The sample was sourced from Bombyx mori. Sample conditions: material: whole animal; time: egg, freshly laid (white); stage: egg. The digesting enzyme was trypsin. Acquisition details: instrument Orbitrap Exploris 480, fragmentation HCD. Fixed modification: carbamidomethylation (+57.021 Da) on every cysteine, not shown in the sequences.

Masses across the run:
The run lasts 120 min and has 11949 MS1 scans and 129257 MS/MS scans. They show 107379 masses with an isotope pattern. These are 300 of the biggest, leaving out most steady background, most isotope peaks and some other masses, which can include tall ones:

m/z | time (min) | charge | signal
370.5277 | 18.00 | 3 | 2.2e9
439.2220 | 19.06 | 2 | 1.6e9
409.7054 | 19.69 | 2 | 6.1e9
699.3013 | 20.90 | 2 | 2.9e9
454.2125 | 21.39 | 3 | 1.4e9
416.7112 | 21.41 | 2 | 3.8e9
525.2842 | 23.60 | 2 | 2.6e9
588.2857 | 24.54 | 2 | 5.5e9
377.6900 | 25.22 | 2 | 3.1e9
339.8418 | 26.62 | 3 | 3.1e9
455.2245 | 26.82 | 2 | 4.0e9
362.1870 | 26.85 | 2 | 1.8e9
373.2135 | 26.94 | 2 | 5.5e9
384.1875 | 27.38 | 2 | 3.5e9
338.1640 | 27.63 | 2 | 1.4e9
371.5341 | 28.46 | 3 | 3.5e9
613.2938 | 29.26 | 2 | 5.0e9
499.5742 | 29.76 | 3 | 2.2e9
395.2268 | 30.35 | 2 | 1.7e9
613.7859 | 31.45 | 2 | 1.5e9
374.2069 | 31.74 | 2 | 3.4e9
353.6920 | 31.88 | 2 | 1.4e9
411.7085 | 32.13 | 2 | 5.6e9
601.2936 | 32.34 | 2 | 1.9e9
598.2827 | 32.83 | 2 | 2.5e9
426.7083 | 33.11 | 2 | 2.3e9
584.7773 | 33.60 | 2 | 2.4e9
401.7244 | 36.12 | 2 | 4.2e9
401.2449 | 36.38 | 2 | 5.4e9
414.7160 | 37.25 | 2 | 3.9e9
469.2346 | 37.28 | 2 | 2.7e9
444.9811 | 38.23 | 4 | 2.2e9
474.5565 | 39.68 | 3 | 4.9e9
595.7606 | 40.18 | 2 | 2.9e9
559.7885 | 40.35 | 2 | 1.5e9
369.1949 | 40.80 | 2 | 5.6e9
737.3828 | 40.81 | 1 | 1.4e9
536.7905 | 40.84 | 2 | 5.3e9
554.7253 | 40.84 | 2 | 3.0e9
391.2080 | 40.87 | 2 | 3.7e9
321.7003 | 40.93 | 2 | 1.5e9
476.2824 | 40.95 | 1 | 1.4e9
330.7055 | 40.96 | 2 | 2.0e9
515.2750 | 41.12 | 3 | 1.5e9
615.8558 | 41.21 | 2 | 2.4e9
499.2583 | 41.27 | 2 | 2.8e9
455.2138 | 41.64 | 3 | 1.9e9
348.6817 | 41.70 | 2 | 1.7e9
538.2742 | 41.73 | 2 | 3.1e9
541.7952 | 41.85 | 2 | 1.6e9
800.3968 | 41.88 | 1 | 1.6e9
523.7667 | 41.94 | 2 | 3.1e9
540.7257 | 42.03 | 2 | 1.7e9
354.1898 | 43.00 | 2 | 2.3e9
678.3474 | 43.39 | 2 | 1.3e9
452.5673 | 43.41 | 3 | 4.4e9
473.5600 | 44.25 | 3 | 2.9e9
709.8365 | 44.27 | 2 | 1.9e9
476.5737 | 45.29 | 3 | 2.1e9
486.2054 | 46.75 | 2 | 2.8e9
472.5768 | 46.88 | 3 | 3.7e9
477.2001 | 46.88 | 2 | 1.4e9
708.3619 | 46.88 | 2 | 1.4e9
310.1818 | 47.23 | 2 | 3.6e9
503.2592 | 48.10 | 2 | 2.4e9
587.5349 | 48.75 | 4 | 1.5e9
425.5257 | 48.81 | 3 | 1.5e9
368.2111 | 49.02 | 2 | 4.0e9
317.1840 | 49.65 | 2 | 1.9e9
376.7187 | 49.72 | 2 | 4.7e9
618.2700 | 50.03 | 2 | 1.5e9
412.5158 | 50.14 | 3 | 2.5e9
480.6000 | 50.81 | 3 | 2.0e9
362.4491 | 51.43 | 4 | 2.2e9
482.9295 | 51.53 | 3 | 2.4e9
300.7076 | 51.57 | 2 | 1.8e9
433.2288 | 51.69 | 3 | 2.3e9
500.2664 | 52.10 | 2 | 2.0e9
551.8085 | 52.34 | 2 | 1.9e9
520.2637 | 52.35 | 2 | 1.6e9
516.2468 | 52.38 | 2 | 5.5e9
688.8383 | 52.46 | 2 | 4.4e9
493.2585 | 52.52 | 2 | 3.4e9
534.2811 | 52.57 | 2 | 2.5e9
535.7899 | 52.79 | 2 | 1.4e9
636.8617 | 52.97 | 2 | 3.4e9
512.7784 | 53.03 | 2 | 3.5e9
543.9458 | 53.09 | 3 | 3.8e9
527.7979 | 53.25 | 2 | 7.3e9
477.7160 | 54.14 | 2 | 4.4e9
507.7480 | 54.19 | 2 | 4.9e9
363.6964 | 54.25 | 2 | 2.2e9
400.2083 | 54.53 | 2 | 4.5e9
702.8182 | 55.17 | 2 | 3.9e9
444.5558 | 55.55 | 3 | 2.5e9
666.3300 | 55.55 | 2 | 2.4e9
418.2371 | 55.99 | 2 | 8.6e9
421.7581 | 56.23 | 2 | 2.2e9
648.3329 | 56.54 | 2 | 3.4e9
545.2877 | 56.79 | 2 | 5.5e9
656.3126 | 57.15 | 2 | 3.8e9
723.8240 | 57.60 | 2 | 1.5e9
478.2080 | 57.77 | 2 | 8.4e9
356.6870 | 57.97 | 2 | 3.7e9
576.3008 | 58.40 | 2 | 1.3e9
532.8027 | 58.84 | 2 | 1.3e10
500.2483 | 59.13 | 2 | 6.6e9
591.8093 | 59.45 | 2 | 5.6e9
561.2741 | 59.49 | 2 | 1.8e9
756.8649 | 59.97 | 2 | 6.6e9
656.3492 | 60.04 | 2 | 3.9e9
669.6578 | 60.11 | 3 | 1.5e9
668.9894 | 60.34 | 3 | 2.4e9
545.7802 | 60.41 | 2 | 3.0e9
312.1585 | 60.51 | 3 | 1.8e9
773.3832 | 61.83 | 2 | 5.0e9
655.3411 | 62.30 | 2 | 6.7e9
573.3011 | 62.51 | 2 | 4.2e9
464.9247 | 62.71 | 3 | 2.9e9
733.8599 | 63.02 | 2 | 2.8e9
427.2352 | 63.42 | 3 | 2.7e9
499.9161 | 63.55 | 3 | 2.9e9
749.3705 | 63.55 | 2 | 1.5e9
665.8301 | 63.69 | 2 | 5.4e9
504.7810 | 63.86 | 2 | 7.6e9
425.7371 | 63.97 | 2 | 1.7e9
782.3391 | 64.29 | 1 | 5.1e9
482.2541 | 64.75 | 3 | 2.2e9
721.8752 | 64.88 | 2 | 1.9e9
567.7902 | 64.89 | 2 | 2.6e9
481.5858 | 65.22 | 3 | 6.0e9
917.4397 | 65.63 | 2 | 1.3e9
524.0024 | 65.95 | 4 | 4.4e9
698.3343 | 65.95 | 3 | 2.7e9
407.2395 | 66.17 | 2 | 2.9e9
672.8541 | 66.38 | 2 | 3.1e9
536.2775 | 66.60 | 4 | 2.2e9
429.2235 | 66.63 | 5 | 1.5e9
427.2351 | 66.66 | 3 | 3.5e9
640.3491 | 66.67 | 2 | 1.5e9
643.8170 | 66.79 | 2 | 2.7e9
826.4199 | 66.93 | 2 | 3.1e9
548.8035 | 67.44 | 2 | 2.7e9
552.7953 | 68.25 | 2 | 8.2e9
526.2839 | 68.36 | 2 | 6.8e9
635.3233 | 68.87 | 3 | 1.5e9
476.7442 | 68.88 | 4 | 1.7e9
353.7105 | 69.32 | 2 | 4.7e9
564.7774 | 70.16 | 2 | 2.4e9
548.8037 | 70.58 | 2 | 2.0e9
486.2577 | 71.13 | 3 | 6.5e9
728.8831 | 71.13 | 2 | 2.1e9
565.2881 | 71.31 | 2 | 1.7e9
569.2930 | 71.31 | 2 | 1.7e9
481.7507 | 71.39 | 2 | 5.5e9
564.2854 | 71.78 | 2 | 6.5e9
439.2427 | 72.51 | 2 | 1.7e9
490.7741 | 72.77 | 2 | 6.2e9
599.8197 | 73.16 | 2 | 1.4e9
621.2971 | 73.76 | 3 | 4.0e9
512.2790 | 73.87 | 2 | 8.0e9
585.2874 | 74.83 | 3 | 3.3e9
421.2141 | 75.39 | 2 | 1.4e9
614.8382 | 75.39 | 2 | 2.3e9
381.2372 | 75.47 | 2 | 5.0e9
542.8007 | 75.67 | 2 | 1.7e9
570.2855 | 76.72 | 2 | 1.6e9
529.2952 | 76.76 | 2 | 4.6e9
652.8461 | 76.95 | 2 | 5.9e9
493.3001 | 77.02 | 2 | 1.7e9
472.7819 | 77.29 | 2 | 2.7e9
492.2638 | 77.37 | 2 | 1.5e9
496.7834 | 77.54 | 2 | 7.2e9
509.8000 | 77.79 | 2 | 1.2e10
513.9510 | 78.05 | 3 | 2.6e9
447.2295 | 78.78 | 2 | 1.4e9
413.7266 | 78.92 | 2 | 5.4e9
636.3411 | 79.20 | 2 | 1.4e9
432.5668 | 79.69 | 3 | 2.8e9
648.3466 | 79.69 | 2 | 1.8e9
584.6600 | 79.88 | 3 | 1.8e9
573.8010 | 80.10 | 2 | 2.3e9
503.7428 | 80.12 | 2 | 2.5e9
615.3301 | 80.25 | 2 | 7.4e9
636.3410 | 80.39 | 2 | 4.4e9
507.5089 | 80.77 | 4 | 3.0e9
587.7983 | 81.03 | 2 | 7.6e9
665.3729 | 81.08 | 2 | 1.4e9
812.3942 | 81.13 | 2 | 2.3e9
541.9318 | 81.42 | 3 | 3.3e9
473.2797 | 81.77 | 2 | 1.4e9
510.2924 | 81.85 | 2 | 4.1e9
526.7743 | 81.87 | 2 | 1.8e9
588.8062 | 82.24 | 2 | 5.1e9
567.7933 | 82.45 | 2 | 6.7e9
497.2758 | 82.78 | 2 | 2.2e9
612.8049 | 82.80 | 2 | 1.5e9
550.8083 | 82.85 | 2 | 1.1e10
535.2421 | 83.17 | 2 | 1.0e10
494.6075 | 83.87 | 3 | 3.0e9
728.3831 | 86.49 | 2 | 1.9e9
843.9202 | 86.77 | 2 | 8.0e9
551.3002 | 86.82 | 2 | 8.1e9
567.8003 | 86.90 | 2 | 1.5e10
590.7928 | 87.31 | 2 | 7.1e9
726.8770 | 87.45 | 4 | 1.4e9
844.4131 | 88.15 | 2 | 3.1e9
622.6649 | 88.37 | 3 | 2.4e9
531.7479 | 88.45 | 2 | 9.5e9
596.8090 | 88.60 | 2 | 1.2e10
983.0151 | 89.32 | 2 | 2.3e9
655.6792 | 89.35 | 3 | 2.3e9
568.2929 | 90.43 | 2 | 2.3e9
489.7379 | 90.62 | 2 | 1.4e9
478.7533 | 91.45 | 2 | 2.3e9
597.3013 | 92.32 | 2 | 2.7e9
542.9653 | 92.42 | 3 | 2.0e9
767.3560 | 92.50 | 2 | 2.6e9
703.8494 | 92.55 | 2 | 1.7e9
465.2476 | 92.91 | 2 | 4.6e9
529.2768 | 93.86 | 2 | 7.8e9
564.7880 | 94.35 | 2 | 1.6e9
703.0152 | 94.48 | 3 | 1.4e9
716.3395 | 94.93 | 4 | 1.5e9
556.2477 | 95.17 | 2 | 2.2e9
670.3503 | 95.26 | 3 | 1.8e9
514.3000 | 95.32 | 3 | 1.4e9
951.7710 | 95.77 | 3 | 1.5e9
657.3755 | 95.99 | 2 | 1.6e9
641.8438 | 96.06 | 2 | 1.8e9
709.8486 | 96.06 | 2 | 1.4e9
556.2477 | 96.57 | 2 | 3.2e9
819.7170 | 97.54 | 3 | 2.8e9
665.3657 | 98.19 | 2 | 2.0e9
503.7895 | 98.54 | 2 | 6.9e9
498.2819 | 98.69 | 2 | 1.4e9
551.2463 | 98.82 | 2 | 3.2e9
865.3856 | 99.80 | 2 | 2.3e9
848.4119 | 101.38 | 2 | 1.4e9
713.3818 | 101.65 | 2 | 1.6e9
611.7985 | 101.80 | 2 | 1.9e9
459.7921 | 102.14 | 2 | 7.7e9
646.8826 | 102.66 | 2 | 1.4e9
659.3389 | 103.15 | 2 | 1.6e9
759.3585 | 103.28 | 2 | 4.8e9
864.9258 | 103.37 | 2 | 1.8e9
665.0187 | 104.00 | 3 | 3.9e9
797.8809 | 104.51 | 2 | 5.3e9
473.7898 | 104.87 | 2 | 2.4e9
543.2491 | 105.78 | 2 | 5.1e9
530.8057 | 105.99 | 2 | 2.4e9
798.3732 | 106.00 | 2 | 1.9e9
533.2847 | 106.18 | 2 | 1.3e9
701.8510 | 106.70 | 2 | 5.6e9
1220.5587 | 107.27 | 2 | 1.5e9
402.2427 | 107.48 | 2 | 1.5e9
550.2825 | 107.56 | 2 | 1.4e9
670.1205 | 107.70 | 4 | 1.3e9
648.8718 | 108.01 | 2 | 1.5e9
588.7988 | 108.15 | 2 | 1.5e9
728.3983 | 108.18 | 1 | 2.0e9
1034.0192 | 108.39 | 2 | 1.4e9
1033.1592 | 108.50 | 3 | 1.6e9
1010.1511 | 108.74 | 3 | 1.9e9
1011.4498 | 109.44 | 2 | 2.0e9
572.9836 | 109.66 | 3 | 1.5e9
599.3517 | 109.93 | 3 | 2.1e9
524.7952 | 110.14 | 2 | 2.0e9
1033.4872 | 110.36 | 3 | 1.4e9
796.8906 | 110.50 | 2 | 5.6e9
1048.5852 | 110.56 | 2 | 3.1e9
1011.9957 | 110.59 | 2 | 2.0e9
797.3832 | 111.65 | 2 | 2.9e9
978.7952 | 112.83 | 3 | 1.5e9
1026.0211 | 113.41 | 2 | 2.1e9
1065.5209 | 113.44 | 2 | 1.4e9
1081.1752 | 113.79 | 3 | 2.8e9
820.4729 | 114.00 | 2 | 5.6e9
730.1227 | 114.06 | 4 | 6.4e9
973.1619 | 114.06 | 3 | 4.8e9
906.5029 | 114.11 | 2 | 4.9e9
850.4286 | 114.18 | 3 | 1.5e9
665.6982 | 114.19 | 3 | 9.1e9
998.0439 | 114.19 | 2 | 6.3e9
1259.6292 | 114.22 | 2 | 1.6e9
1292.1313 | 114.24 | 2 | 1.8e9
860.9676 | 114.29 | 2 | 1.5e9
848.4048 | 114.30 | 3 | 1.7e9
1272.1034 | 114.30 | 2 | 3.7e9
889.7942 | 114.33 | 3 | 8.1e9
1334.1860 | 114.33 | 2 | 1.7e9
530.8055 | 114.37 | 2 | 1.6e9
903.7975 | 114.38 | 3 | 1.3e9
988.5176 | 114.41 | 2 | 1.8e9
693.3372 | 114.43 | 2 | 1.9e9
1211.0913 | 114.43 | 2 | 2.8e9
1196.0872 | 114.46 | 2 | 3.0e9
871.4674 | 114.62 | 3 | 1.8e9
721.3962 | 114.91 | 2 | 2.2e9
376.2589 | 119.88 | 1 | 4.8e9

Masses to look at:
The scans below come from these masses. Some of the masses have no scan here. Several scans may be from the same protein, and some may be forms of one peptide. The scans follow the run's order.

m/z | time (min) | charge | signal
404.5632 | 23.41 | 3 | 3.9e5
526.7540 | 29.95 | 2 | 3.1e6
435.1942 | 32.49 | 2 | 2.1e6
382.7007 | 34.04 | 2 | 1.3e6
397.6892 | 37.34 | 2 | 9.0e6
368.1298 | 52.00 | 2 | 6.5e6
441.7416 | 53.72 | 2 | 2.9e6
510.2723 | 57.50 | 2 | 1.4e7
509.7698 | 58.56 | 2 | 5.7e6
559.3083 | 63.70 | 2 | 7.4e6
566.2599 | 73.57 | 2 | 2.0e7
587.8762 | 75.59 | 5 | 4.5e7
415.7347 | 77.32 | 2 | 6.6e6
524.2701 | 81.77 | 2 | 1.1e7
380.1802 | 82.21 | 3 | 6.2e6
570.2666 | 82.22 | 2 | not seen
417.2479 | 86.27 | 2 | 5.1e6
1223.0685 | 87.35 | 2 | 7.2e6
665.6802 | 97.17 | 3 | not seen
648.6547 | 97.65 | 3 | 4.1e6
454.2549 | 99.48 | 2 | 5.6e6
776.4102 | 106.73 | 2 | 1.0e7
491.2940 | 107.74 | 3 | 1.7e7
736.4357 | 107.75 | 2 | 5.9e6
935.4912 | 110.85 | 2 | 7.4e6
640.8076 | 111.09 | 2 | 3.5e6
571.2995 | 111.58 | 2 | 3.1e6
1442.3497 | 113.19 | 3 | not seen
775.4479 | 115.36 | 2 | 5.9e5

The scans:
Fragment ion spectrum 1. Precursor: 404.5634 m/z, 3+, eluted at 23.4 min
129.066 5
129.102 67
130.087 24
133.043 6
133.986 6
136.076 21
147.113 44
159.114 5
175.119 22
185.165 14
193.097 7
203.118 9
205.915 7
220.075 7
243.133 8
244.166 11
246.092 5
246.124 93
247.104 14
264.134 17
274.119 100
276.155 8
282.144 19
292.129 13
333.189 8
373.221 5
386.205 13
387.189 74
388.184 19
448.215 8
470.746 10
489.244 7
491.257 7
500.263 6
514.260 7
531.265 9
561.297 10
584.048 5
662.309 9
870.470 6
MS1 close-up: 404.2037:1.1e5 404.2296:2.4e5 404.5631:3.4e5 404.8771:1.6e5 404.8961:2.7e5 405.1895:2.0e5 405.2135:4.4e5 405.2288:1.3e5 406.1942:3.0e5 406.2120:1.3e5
First choice: unidentified

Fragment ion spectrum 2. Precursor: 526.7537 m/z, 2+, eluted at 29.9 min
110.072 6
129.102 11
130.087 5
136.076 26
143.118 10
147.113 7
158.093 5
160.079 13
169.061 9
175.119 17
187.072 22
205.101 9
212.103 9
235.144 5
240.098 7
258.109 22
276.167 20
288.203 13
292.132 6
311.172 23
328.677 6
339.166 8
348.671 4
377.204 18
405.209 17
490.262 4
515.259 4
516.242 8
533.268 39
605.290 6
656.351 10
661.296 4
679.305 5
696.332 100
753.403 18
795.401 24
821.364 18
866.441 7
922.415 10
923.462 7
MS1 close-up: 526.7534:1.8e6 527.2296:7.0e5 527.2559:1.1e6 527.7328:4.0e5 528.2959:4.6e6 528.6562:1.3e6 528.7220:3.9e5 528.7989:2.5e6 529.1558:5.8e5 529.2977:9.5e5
First choice: EGAVYQETR - 99%
From: glucose-6-phosphate 1-epimerase (A0A8R2C811)
Identified fragments:
696.332	y5
533.268	y4
136.076	immonium Y
795.401	y6
258.109	b3
187.072	b2
276.167	y2
175.119	y1
405.209	y3
169.061	b2-H2O
516.242	y4-NH3
339.166	b4-H2O
240.098	b3-H2O
866.441	y7
923.462	y8
292.132	internal YQ
679.305	y5-NH3
158.093	y1-NH3
515.259	y4-H2O
348.671	y5++

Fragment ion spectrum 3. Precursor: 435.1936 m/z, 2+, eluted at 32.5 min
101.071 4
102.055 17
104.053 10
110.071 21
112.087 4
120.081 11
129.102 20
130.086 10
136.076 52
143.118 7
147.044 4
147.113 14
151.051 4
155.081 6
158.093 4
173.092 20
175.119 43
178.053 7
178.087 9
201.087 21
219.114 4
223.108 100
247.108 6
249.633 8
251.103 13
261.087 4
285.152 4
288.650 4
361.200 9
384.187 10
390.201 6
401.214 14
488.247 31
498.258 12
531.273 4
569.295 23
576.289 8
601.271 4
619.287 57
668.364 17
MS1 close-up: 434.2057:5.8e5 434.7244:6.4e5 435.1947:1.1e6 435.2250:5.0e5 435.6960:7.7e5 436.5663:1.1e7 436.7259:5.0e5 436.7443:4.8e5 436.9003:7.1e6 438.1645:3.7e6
First choice: SYMSPER - 80%
From: mitogen-activated protein kinase kinase (MEK, Q3C2L3), if the peptide is right
Identified fragments:
223.108	a2
619.287	y5
136.076	immonium Y
175.119	y1
488.247	y4
102.055	immonium E
401.214	y3
251.103	b2
384.187	y3-NH3
104.053	immonium M
601.271	y5-H2O
158.093	y1-NH3
112.087	immonium R-NH3

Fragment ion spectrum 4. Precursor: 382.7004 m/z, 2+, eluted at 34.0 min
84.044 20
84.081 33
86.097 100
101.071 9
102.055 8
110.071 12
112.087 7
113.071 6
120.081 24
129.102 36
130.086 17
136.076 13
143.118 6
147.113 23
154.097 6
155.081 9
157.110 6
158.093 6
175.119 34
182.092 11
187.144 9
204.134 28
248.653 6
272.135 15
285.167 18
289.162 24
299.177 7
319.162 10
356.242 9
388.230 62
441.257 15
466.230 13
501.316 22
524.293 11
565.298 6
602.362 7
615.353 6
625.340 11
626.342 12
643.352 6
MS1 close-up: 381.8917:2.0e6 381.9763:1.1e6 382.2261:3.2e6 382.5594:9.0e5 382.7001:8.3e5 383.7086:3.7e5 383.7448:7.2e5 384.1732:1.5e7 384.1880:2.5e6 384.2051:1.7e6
First choice: QAVFDGK - 99%
From: glucose-6-phosphate 1-epimerase (A0A8R2C811)
Identified fragments:
129.102	y1-H2O
84.081	immonium K-NH3
204.134	y2
120.081	immonium F
147.113	y1
84.044	immonium Q-NH3
130.086	y1-NH3
466.230	y4
182.092	b2-H2O
319.162	y3
101.071	a1
565.298	y5
Probably co-isolated: RQVGTTLVNR, 3+, precursor 381.89. Ions: y1 175.119, b2 285.167, y2 289.162, y3 388.230, b4 441.257, y4 501.316, y5 602.362, b6 643.352

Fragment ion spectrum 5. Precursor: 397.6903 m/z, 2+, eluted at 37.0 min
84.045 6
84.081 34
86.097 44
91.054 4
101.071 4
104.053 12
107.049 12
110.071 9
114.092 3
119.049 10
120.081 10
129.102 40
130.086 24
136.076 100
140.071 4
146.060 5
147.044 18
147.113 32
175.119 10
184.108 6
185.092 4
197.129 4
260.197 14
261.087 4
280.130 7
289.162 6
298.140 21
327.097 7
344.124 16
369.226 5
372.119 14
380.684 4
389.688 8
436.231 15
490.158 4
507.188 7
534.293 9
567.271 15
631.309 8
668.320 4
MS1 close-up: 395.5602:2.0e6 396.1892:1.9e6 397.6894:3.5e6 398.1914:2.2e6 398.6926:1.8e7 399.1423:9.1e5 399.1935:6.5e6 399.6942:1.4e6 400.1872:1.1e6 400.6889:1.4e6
First choice: none found

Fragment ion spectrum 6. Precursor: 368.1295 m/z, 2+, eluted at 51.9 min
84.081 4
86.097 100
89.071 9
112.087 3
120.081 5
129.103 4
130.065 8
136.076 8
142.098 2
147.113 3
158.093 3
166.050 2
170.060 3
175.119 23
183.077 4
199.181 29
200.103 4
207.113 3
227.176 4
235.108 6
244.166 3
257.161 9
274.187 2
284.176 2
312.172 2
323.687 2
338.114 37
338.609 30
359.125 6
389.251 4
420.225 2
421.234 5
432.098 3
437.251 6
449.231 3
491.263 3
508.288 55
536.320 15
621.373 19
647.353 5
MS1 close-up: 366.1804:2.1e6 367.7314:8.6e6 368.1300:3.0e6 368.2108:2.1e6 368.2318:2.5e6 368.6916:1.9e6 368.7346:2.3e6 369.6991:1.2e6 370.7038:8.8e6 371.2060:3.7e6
First choice: none found

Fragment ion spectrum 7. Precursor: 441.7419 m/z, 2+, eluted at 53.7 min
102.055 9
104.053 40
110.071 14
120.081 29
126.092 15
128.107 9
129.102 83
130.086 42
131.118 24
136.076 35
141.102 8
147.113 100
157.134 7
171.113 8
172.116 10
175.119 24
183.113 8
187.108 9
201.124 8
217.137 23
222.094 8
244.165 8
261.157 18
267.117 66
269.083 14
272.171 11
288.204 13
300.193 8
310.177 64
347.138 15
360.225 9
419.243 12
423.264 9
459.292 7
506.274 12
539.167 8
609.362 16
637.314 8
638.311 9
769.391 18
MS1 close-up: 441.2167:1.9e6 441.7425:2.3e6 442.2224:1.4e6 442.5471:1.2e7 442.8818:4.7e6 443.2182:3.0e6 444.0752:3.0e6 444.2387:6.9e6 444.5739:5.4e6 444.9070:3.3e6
First choice: LCSVLYK - 85%; else LSQIMYK - 10%
From: Uncharacterized protein (A0A8R2AKM8)
Identified fragments for the leading candidate:
147.113	y1
129.102	y1-H2O
310.177	y2
130.086	y1-NH3
136.076	immonium Y
769.391	y6
609.362	y5
347.138	internal CSV
423.264	y3
300.193	internal SVL

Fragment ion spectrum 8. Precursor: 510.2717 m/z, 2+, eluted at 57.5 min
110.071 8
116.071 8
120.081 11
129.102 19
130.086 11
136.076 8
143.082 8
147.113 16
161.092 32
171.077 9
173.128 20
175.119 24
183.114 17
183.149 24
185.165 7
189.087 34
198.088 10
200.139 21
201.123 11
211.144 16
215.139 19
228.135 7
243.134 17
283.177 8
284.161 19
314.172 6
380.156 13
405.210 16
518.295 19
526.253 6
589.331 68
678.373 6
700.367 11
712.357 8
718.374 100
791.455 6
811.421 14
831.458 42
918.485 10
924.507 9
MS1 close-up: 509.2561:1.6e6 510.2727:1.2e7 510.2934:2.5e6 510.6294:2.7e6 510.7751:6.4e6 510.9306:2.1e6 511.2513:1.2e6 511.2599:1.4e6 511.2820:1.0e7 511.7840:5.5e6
First choice: TSIEALTER - 99%
From: mitogen-activated protein kinase kinase (MEK, Q3C2L3)
Identified fragments:
718.374	y6
589.331	y5
831.458	y7
189.087	b2
161.092	a2
175.119	y1
173.128	internal SI-CO
518.295	y4
284.161	b3-H2O
215.139	internal LT
243.134	internal IE
183.114	internal SI-H2O
405.210	y3
201.123	internal SI
700.367	y6-H2O
918.485	y8
171.077	b2-H2O
314.172	internal IEA

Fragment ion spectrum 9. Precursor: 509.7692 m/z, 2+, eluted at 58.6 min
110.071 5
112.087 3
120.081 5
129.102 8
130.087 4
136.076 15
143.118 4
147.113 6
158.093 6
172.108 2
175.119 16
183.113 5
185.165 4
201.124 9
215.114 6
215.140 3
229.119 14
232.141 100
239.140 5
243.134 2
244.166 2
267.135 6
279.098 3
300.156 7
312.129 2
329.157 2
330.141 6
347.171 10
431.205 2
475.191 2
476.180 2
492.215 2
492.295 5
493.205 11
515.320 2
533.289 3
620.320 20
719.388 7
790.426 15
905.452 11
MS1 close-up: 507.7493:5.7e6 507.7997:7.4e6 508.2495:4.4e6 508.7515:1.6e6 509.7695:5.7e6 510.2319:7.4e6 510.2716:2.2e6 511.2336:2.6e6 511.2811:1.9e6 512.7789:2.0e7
First choice: LDAVSCVVR - 99%
From: Importin N-terminal domain-containing protein (A0A8R2M7R3)
Identified fragments:
620.320	y5
175.119	y1
790.426	y7
229.119	b2
905.452	y8
201.124	a2
719.388	y6
300.156	b3
158.093	y1-NH3
112.087	immonium R-NH3
533.289	y4

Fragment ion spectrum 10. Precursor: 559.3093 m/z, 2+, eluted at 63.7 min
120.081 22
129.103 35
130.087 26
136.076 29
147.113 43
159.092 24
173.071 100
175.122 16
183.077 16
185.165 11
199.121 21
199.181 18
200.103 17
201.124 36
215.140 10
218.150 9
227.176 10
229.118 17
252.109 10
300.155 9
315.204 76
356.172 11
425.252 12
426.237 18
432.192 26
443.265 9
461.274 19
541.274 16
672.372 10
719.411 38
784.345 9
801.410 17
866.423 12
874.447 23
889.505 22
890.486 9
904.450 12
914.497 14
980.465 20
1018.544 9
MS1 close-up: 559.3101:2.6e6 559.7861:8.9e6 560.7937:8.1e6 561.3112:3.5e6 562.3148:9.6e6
First choice: VEDTLVGGLSK - 90%
From: Inositol-1-monophosphatase (A0A8R2AJU5)
Identified fragments:
147.113	y1
201.124	a2
129.103	y1-H2O
130.087	y1-NH3
889.505	y9
461.274	y5
229.118	b2
1018.544	y10
443.265	y5-H2O

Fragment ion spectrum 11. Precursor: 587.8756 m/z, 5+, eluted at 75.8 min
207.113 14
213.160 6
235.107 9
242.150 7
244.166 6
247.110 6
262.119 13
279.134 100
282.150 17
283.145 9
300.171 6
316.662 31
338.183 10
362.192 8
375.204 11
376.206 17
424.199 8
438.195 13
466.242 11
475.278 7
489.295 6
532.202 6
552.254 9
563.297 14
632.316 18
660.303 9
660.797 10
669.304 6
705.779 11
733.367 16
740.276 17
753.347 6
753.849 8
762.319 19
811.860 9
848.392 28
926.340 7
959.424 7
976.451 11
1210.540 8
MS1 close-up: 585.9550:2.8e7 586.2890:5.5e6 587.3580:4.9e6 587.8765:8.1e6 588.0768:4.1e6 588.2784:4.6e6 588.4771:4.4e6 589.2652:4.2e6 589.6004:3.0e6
First choice: not identified

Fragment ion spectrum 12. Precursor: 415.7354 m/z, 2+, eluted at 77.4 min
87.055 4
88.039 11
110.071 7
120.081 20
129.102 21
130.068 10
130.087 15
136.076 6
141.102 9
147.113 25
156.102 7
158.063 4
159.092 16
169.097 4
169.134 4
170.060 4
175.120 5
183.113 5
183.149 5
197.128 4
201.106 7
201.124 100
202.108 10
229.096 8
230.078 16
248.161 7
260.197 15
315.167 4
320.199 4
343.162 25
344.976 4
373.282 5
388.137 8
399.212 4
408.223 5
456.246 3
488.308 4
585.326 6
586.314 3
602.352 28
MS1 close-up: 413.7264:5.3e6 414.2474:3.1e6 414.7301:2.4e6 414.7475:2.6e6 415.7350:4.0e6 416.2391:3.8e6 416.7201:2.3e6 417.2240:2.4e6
First choice: DINDLLK - 50%; else DLNDLIK - 50%
From: Importin N-terminal domain-containing protein (A0A8R2M7R3)
Identified fragments for the leading candidate:
201.124	a2
602.352	y5
343.162	b3
147.113	y1
129.102	y1-H2O
230.078	internal ND
130.087	y1-NH3
260.197	y2
88.039	a1
585.326	y5-NH3
373.282	y3
488.308	y4
87.055	immonium N
315.167	a3
456.246	internal INDL

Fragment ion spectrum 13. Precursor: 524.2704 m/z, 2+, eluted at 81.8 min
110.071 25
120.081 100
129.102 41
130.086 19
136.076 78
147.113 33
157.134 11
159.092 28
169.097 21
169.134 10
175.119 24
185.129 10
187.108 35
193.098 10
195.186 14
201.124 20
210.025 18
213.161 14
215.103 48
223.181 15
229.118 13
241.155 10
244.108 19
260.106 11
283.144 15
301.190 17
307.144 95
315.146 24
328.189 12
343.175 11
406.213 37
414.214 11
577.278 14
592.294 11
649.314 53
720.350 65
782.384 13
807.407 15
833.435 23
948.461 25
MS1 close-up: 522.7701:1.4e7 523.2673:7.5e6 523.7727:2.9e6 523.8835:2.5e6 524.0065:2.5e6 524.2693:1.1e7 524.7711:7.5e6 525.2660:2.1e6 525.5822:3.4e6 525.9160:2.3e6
First choice: VDIAGWVCK - 99%
From: mitogen-activated protein kinase kinase (MEK, Q3C2L3)
Identified fragments:
307.144	y2
720.350	y6
649.314	y5
215.103	b2
129.102	y1-H2O
406.213	y3
187.108	a2
147.113	y1
159.092	immonium W
948.461	y8
315.146	internal AGW
833.435	y7
201.124	internal DI-CO
244.108	internal GW
130.086	y1-NH3
229.118	internal DI
328.189	b3
157.134	internal IA-CO
592.294	y4
260.106	internal VC
414.214	internal AGWV
343.175	internal GWV
185.129	internal IA

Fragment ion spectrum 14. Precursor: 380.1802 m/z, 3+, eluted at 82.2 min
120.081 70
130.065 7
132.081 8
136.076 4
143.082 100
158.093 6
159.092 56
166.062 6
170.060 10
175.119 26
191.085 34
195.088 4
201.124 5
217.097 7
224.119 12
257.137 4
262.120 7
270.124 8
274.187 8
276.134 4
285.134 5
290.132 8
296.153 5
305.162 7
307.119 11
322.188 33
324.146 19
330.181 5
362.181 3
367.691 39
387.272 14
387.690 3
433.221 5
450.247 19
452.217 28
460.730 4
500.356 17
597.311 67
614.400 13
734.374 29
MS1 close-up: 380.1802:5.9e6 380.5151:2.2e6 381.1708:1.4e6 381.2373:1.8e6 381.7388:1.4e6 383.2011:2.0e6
First choice: SMWHFQFR - 99%
From: glucose-6-phosphate 1-epimerase (A0A8R2C811)
Identified fragments:
120.081	immonium F
597.311	y4
159.092	immonium W
367.691	y5++
191.085	a2
322.188	y2
734.374	y5
452.217	y6-NH3++
175.119	y1
324.146	internal WH
450.247	y3
305.162	y2-NH3
158.093	y1-NH3
433.221	y3-NH3
285.134	internal HF
296.153	internal WH-CO
460.730	y6++
276.134	internal FQ

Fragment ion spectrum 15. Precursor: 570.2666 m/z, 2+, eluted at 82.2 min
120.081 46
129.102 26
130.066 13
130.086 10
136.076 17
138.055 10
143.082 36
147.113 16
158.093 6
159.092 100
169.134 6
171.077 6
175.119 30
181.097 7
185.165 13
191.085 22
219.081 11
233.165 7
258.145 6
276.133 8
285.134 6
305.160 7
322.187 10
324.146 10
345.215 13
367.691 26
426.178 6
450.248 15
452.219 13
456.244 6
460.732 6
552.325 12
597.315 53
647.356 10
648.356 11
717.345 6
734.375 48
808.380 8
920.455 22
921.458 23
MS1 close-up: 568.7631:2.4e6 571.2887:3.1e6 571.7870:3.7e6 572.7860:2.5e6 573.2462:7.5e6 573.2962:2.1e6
First choice: SMWHFQFR at M+1 - 99%
From: glucose-6-phosphate 1-epimerase (A0A8R2C811)
Identified fragments:
159.092	immonium W
597.315	y4
734.375	y5
120.081	immonium F
175.119	y1
367.691	y5++
921.458	y6 isotope
920.455	y6
191.085	a2
450.248	y3
452.219	y6-NH3++
219.081	b2
324.146	internal WH
322.187	y2
276.133	internal FQ
305.160	y2-NH3
158.093	y1-NH3
717.345	y5-NH3
460.732	y6++
285.134	internal HF

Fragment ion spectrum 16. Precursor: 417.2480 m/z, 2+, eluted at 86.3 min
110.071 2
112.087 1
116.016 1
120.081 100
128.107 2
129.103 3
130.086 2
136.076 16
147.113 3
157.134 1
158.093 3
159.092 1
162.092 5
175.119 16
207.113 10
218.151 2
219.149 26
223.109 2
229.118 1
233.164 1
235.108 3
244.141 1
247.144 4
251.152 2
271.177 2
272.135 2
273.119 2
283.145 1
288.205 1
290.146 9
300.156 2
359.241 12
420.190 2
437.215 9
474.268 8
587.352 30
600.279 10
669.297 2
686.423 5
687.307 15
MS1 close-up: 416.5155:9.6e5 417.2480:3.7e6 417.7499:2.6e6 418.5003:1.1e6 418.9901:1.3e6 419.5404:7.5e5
First choice: FVLDALR - 99%
From: CCR4-NOT transcription complex subunit 1 (A0A8R2C9T8)
Identified fragments:
120.081	immonium F
587.352	y5
219.149	a2
175.119	y1
359.241	y3
474.268	y4
686.423	y6
247.144	b2
158.093	y1-NH3
300.156	internal LDA
271.177	y2-NH3
229.118	internal LD
112.087	immonium R-NH3
288.205	y2

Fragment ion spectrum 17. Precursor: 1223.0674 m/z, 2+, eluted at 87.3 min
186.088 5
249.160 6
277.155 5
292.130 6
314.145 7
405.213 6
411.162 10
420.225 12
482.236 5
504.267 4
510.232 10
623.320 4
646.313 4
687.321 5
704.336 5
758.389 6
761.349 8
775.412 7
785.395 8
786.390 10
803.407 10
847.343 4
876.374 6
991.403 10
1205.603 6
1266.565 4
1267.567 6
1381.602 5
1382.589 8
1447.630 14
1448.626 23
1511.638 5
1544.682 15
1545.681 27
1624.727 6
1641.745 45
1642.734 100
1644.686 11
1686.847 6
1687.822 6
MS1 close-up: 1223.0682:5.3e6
First choice: none found

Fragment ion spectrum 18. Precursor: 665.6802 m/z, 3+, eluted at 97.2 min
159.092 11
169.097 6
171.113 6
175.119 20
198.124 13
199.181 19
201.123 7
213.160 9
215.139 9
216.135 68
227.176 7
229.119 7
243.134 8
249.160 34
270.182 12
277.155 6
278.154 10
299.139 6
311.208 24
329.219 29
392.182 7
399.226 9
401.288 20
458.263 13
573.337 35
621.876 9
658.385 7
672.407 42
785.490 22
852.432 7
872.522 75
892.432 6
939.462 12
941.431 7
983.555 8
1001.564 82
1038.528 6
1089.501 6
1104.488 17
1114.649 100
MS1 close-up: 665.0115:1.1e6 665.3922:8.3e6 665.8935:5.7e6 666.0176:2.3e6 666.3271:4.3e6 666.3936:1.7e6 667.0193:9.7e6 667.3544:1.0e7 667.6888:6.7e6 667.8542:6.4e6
First choice: YLDLLTTHVSPYNTVMK - 90%
From: ER lumen protein-retaining receptor (692878, Q2F604)
Identified fragments:
249.160	a2
939.462	y8
278.154	y2
392.182	b3
852.432	y7
277.155	b2
1038.528	y9
Probably co-isolated: SKLESLVGDLIR, 2+, precursor 665.39. Ions: y1 175.119, b2 216.135, b3 329.219, y3 401.288, b4 458.263, y5 573.337, y6 672.407, y7 785.490, y8 872.522, y9 1001.564, y10 1114.649

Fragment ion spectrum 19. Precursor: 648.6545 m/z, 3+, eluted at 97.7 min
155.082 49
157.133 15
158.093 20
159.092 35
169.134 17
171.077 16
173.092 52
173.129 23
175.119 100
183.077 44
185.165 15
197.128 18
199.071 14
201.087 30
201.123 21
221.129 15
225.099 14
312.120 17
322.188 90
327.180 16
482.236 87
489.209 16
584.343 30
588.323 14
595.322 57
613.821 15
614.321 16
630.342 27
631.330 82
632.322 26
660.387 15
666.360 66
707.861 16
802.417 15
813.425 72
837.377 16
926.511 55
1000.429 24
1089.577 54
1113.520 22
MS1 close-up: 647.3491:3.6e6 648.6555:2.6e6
First choice: EAESITSHYLFALGSYR - 99%
From: ER lumen protein-retaining receptor (692878, Q2F604)
Identified fragments:
175.119	y1
482.236	y4
813.425	y7
666.360	y6
595.322	y5
926.511	y8
1089.577	y9
173.092	a2
183.077	b2-H2O
201.087	b2
173.129	internal SI-CO
1113.520	b10-H2O
201.123	internal SI
158.093	y1-NH3
312.120	b3-H2O
489.209	internal TSHY
614.321	y10++ isotope
837.377	b8-H2O
707.861	y12++
613.821	y10++
225.099	internal SH

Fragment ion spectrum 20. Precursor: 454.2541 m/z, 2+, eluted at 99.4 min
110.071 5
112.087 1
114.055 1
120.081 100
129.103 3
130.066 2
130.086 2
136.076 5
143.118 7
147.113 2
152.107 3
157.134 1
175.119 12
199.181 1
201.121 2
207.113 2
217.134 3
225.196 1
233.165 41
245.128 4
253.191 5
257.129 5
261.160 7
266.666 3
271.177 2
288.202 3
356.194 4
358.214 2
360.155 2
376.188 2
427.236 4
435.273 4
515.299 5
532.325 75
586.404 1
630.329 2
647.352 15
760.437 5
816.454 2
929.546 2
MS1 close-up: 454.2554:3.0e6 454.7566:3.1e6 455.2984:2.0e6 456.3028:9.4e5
First choice: FLDPFLR - 95%
From: CCR4-NOT transcription complex subunit 1 (A0A8R2C9T8)
Identified fragments:
120.081	immonium F
532.325	y4
233.165	a2
647.352	y5
175.119	y1
261.160	b2
760.437	y6
515.299	y4-NH3
245.128	internal PF
435.273	y3
266.666	y4++
217.134	internal PF-CO
288.202	y2
360.155	internal DPF
271.177	y2-NH3
376.188	b3
630.329	y5-NH3
358.214	internal PFL
112.087	immonium R-NH3

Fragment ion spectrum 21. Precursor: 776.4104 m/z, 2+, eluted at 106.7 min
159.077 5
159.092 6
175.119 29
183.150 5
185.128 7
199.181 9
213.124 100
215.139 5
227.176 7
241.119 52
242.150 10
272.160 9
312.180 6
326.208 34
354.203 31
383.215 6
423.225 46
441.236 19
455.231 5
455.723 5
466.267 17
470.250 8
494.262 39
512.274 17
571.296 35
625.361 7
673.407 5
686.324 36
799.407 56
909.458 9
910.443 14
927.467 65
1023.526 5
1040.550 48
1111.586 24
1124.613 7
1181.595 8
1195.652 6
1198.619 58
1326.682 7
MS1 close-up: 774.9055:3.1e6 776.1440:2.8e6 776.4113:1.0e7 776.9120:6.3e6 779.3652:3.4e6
First choice: not identified

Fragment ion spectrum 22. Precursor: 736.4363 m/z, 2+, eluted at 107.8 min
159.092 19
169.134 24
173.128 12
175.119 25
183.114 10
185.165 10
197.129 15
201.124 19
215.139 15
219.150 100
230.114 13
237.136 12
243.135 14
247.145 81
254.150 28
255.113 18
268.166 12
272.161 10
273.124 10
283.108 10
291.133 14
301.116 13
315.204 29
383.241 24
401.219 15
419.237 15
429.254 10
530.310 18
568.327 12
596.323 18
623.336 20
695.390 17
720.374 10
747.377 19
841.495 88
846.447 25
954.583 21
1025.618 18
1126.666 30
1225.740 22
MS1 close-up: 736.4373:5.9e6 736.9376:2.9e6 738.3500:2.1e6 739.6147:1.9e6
First choice: FVVTALPTIFHVK - 99%
From: Thioredoxin domain-containing protein (A0A8R2C4S1)
Identified fragments:
219.150	a2
841.495	y7
247.145	b2
1126.666	y10
254.150	internal VTA-H2O
383.241	y3
1225.740	y11
954.583	y8
201.124	internal VT
530.310	y4
596.323	internal PTIFH
1025.618	y9
695.390	internal PTIFHV
197.129	internal TI-H2O
215.139	internal TI
237.136	internal HV
173.128	internal VT-CO
429.254	b4-H2O
272.161	internal VTA
183.114	internal VT-H2O

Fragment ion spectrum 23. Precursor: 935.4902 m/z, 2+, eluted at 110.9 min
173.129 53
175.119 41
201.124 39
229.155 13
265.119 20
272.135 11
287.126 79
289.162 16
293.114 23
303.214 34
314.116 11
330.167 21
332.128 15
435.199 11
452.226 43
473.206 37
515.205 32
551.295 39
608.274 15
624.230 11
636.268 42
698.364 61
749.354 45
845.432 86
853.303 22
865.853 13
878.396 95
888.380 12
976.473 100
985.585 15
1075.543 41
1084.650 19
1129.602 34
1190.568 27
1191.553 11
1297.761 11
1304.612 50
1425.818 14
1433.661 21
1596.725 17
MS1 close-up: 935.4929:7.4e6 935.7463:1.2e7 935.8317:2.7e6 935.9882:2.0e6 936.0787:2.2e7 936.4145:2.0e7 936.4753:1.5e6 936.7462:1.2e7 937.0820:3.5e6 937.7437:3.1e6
First choice: DVGEVVEAAVRGAGGVSAAR - 55%; else SKHLVSWSLRSNWNR - 10%
Identified fragments for the leading candidate:
175.119	y1
Probably co-isolated: SLEYESQGQGSIVQNVVNNLIIDKR, 3+, precursor 935.16. Ions: b2 201.124, y2 303.214, b3 330.167, y8 985.585, y9 1084.650, y11 1297.761, y12 1425.818

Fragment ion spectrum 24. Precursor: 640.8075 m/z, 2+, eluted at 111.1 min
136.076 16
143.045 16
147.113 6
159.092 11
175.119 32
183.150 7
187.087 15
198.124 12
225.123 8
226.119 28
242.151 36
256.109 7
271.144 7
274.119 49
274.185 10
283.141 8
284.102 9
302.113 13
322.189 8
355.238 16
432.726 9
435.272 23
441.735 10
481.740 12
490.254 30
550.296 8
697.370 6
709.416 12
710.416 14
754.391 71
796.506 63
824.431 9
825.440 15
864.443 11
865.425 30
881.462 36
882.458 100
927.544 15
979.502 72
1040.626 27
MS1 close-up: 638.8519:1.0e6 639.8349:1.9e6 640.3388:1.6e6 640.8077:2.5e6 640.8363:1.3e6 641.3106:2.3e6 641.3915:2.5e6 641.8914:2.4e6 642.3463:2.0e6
First choice: DWPQGFDLFR - 99%
From: LYR motif-containing protein 5 (A0A8R2APE2)
Identified fragments:
979.502	y8
754.391	y6
274.119	a2
175.119	y1
865.425	y7-NH3
490.254	y8++
226.119	internal PQ
435.272	y3
302.113	b2
481.740	y8-NH3++
198.124	internal PQ-CO
159.092	immonium W
864.443	y7-H2O
284.102	b2-H2O
432.726	y7-H2O++
322.189	y2
550.296	y4
283.141	internal PQG
697.370	y5

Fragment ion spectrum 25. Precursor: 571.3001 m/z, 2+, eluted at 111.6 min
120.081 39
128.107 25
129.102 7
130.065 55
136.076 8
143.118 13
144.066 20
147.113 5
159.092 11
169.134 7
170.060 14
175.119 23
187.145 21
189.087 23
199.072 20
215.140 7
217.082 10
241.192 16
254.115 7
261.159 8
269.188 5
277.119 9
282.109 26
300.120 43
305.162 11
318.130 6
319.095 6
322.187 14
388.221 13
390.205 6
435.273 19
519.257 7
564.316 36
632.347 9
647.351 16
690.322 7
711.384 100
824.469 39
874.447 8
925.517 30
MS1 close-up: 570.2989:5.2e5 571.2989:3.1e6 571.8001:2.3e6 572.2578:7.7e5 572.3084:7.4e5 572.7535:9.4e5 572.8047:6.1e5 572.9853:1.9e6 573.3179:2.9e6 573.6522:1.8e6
First choice: DTTLFEIFR - 99%
From: Importin N-terminal domain-containing protein (A0A8R2M7R3)
Identified fragments:
711.384	y5
300.120	b3-H2O
120.081	immonium F
824.469	y6
564.316	y4
925.517	y7
189.087	a2
175.119	y1
187.145	internal TL-CO
199.072	b2-H2O
435.273	y3
322.187	y2
305.162	y2-NH3
217.082	b2
277.119	internal FE
261.159	internal LF
215.140	internal TL
318.130	b3
390.205	internal LFE

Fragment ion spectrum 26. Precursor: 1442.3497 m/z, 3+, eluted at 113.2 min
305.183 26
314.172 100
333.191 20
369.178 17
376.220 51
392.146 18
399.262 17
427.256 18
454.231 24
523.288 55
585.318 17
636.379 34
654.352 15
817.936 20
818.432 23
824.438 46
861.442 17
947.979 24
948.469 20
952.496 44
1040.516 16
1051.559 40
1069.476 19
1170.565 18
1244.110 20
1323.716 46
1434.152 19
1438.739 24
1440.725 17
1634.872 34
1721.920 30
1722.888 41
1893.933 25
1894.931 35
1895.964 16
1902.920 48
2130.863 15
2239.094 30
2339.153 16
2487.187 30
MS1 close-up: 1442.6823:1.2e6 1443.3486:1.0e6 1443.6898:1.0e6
First choice: no reliable match

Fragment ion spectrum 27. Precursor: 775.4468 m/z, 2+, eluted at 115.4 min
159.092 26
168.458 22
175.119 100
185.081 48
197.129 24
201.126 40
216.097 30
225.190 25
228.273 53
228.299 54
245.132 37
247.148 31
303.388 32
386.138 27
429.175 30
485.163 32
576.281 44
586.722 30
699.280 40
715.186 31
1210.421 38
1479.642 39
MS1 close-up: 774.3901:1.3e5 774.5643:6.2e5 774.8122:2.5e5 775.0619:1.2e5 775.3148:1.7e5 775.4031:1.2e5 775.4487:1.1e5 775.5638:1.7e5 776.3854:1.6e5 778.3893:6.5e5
First choice: unknown

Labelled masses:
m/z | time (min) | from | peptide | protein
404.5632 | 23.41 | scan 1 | unknown | -
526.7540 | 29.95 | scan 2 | EGAVYQETR | glucose-6-phosphate 1-epimerase (A0A8R2C811)
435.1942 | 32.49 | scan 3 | SYMSPER (uncertain) | MEK, if the peptide is right
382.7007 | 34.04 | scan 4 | QAVFDGK | glucose-6-phosphate 1-epimerase (A0A8R2C811)
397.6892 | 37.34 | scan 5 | unknown | -
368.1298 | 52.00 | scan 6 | unknown | -
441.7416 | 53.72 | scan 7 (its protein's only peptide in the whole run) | LCSVLYK | Uncharacterized protein (A0A8R2AKM8) (rests on one peptide)
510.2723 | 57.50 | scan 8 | TSIEALTER | MEK
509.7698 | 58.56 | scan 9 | LDAVSCVVR | Importin N-terminal domain-containing protein (A0A8R2M7R3)
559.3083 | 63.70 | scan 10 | VEDTLVGGLSK | Inositol-1-monophosphatase (A0A8R2AJU5)
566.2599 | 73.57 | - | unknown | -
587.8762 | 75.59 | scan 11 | unknown | -
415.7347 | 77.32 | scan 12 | DINDLLK (I or L uncertain) | Importin N-terminal domain-containing protein (A0A8R2M7R3)
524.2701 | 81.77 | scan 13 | VDIAGWVCK | MEK
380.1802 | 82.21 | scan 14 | SMWHFQFR | glucose-6-phosphate 1-epimerase (A0A8R2C811)
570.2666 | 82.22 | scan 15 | SMWHFQFR at M+1 | glucose-6-phosphate 1-epimerase (A0A8R2C811)
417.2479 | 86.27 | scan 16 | FVLDALR | CCR4-NOT transcription complex subunit 1 (A0A8R2C9T8)
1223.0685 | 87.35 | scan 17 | unknown | -
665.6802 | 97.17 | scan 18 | YLDLLTTHVSPYNTVMK | ER lumen protein-retaining receptor (Q2F604)
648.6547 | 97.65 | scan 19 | EAESITSHYLFALGSYR | ER lumen protein-retaining receptor (Q2F604)
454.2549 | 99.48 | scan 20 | FLDPFLR | CCR4-NOT transcription complex subunit 1 (A0A8R2C9T8)
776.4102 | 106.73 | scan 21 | unknown | -
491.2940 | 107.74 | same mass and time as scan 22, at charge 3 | FVVTALPTIFHVK | Thioredoxin domain-containing protein (A0A8R2C4S1)
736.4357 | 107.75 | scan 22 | FVVTALPTIFHVK | Thioredoxin domain-containing protein (A0A8R2C4S1)
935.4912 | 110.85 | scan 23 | DVGEVVEAAVRGAGGVSAAR (uncertain) | -
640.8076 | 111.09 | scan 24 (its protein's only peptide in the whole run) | DWPQGFDLFR | LYR motif-containing protein 5 (A0A8R2APE2) (rests on one peptide)
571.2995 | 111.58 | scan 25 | DTTLFEIFR | Importin N-terminal domain-containing protein (A0A8R2M7R3)
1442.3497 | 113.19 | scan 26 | unknown | -
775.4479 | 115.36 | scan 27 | unknown | -

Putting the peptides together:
- Scans 2, 4, 14 and 15: 3 peptides of glucose-6-phosphate 1-epimerase (A0A8R2C811). These scans cover residues 42-48, 107-114 and 175-183 of its 277 residues.
- Scans 8 and 13: 2 peptides of mitogen-activated protein kinase kinase (MEK, Q3C2L3). These scans cover residues 51-59 and 378-386 of its 404 residues. Scan 3 may belong here too.
- Scans 9, 12 and 25: 3 peptides of Importin N-terminal domain-containing protein (A0A8R2M7R3). These scans cover residues 184-192, 412-420 and 1061-1067 of its 1083 residues.
- Scans 16 and 20: 2 peptides of CCR4-NOT transcription complex subunit 1 (A0A8R2C9T8). These scans cover residues 910-916 and 2106-2112 of its 2418 residues.
- Scans 18 and 19: 2 peptides of ER lumen protein-retaining receptor (692878, Q2F604). These scans cover residues 48-64 and 143-159 of its 212 residues.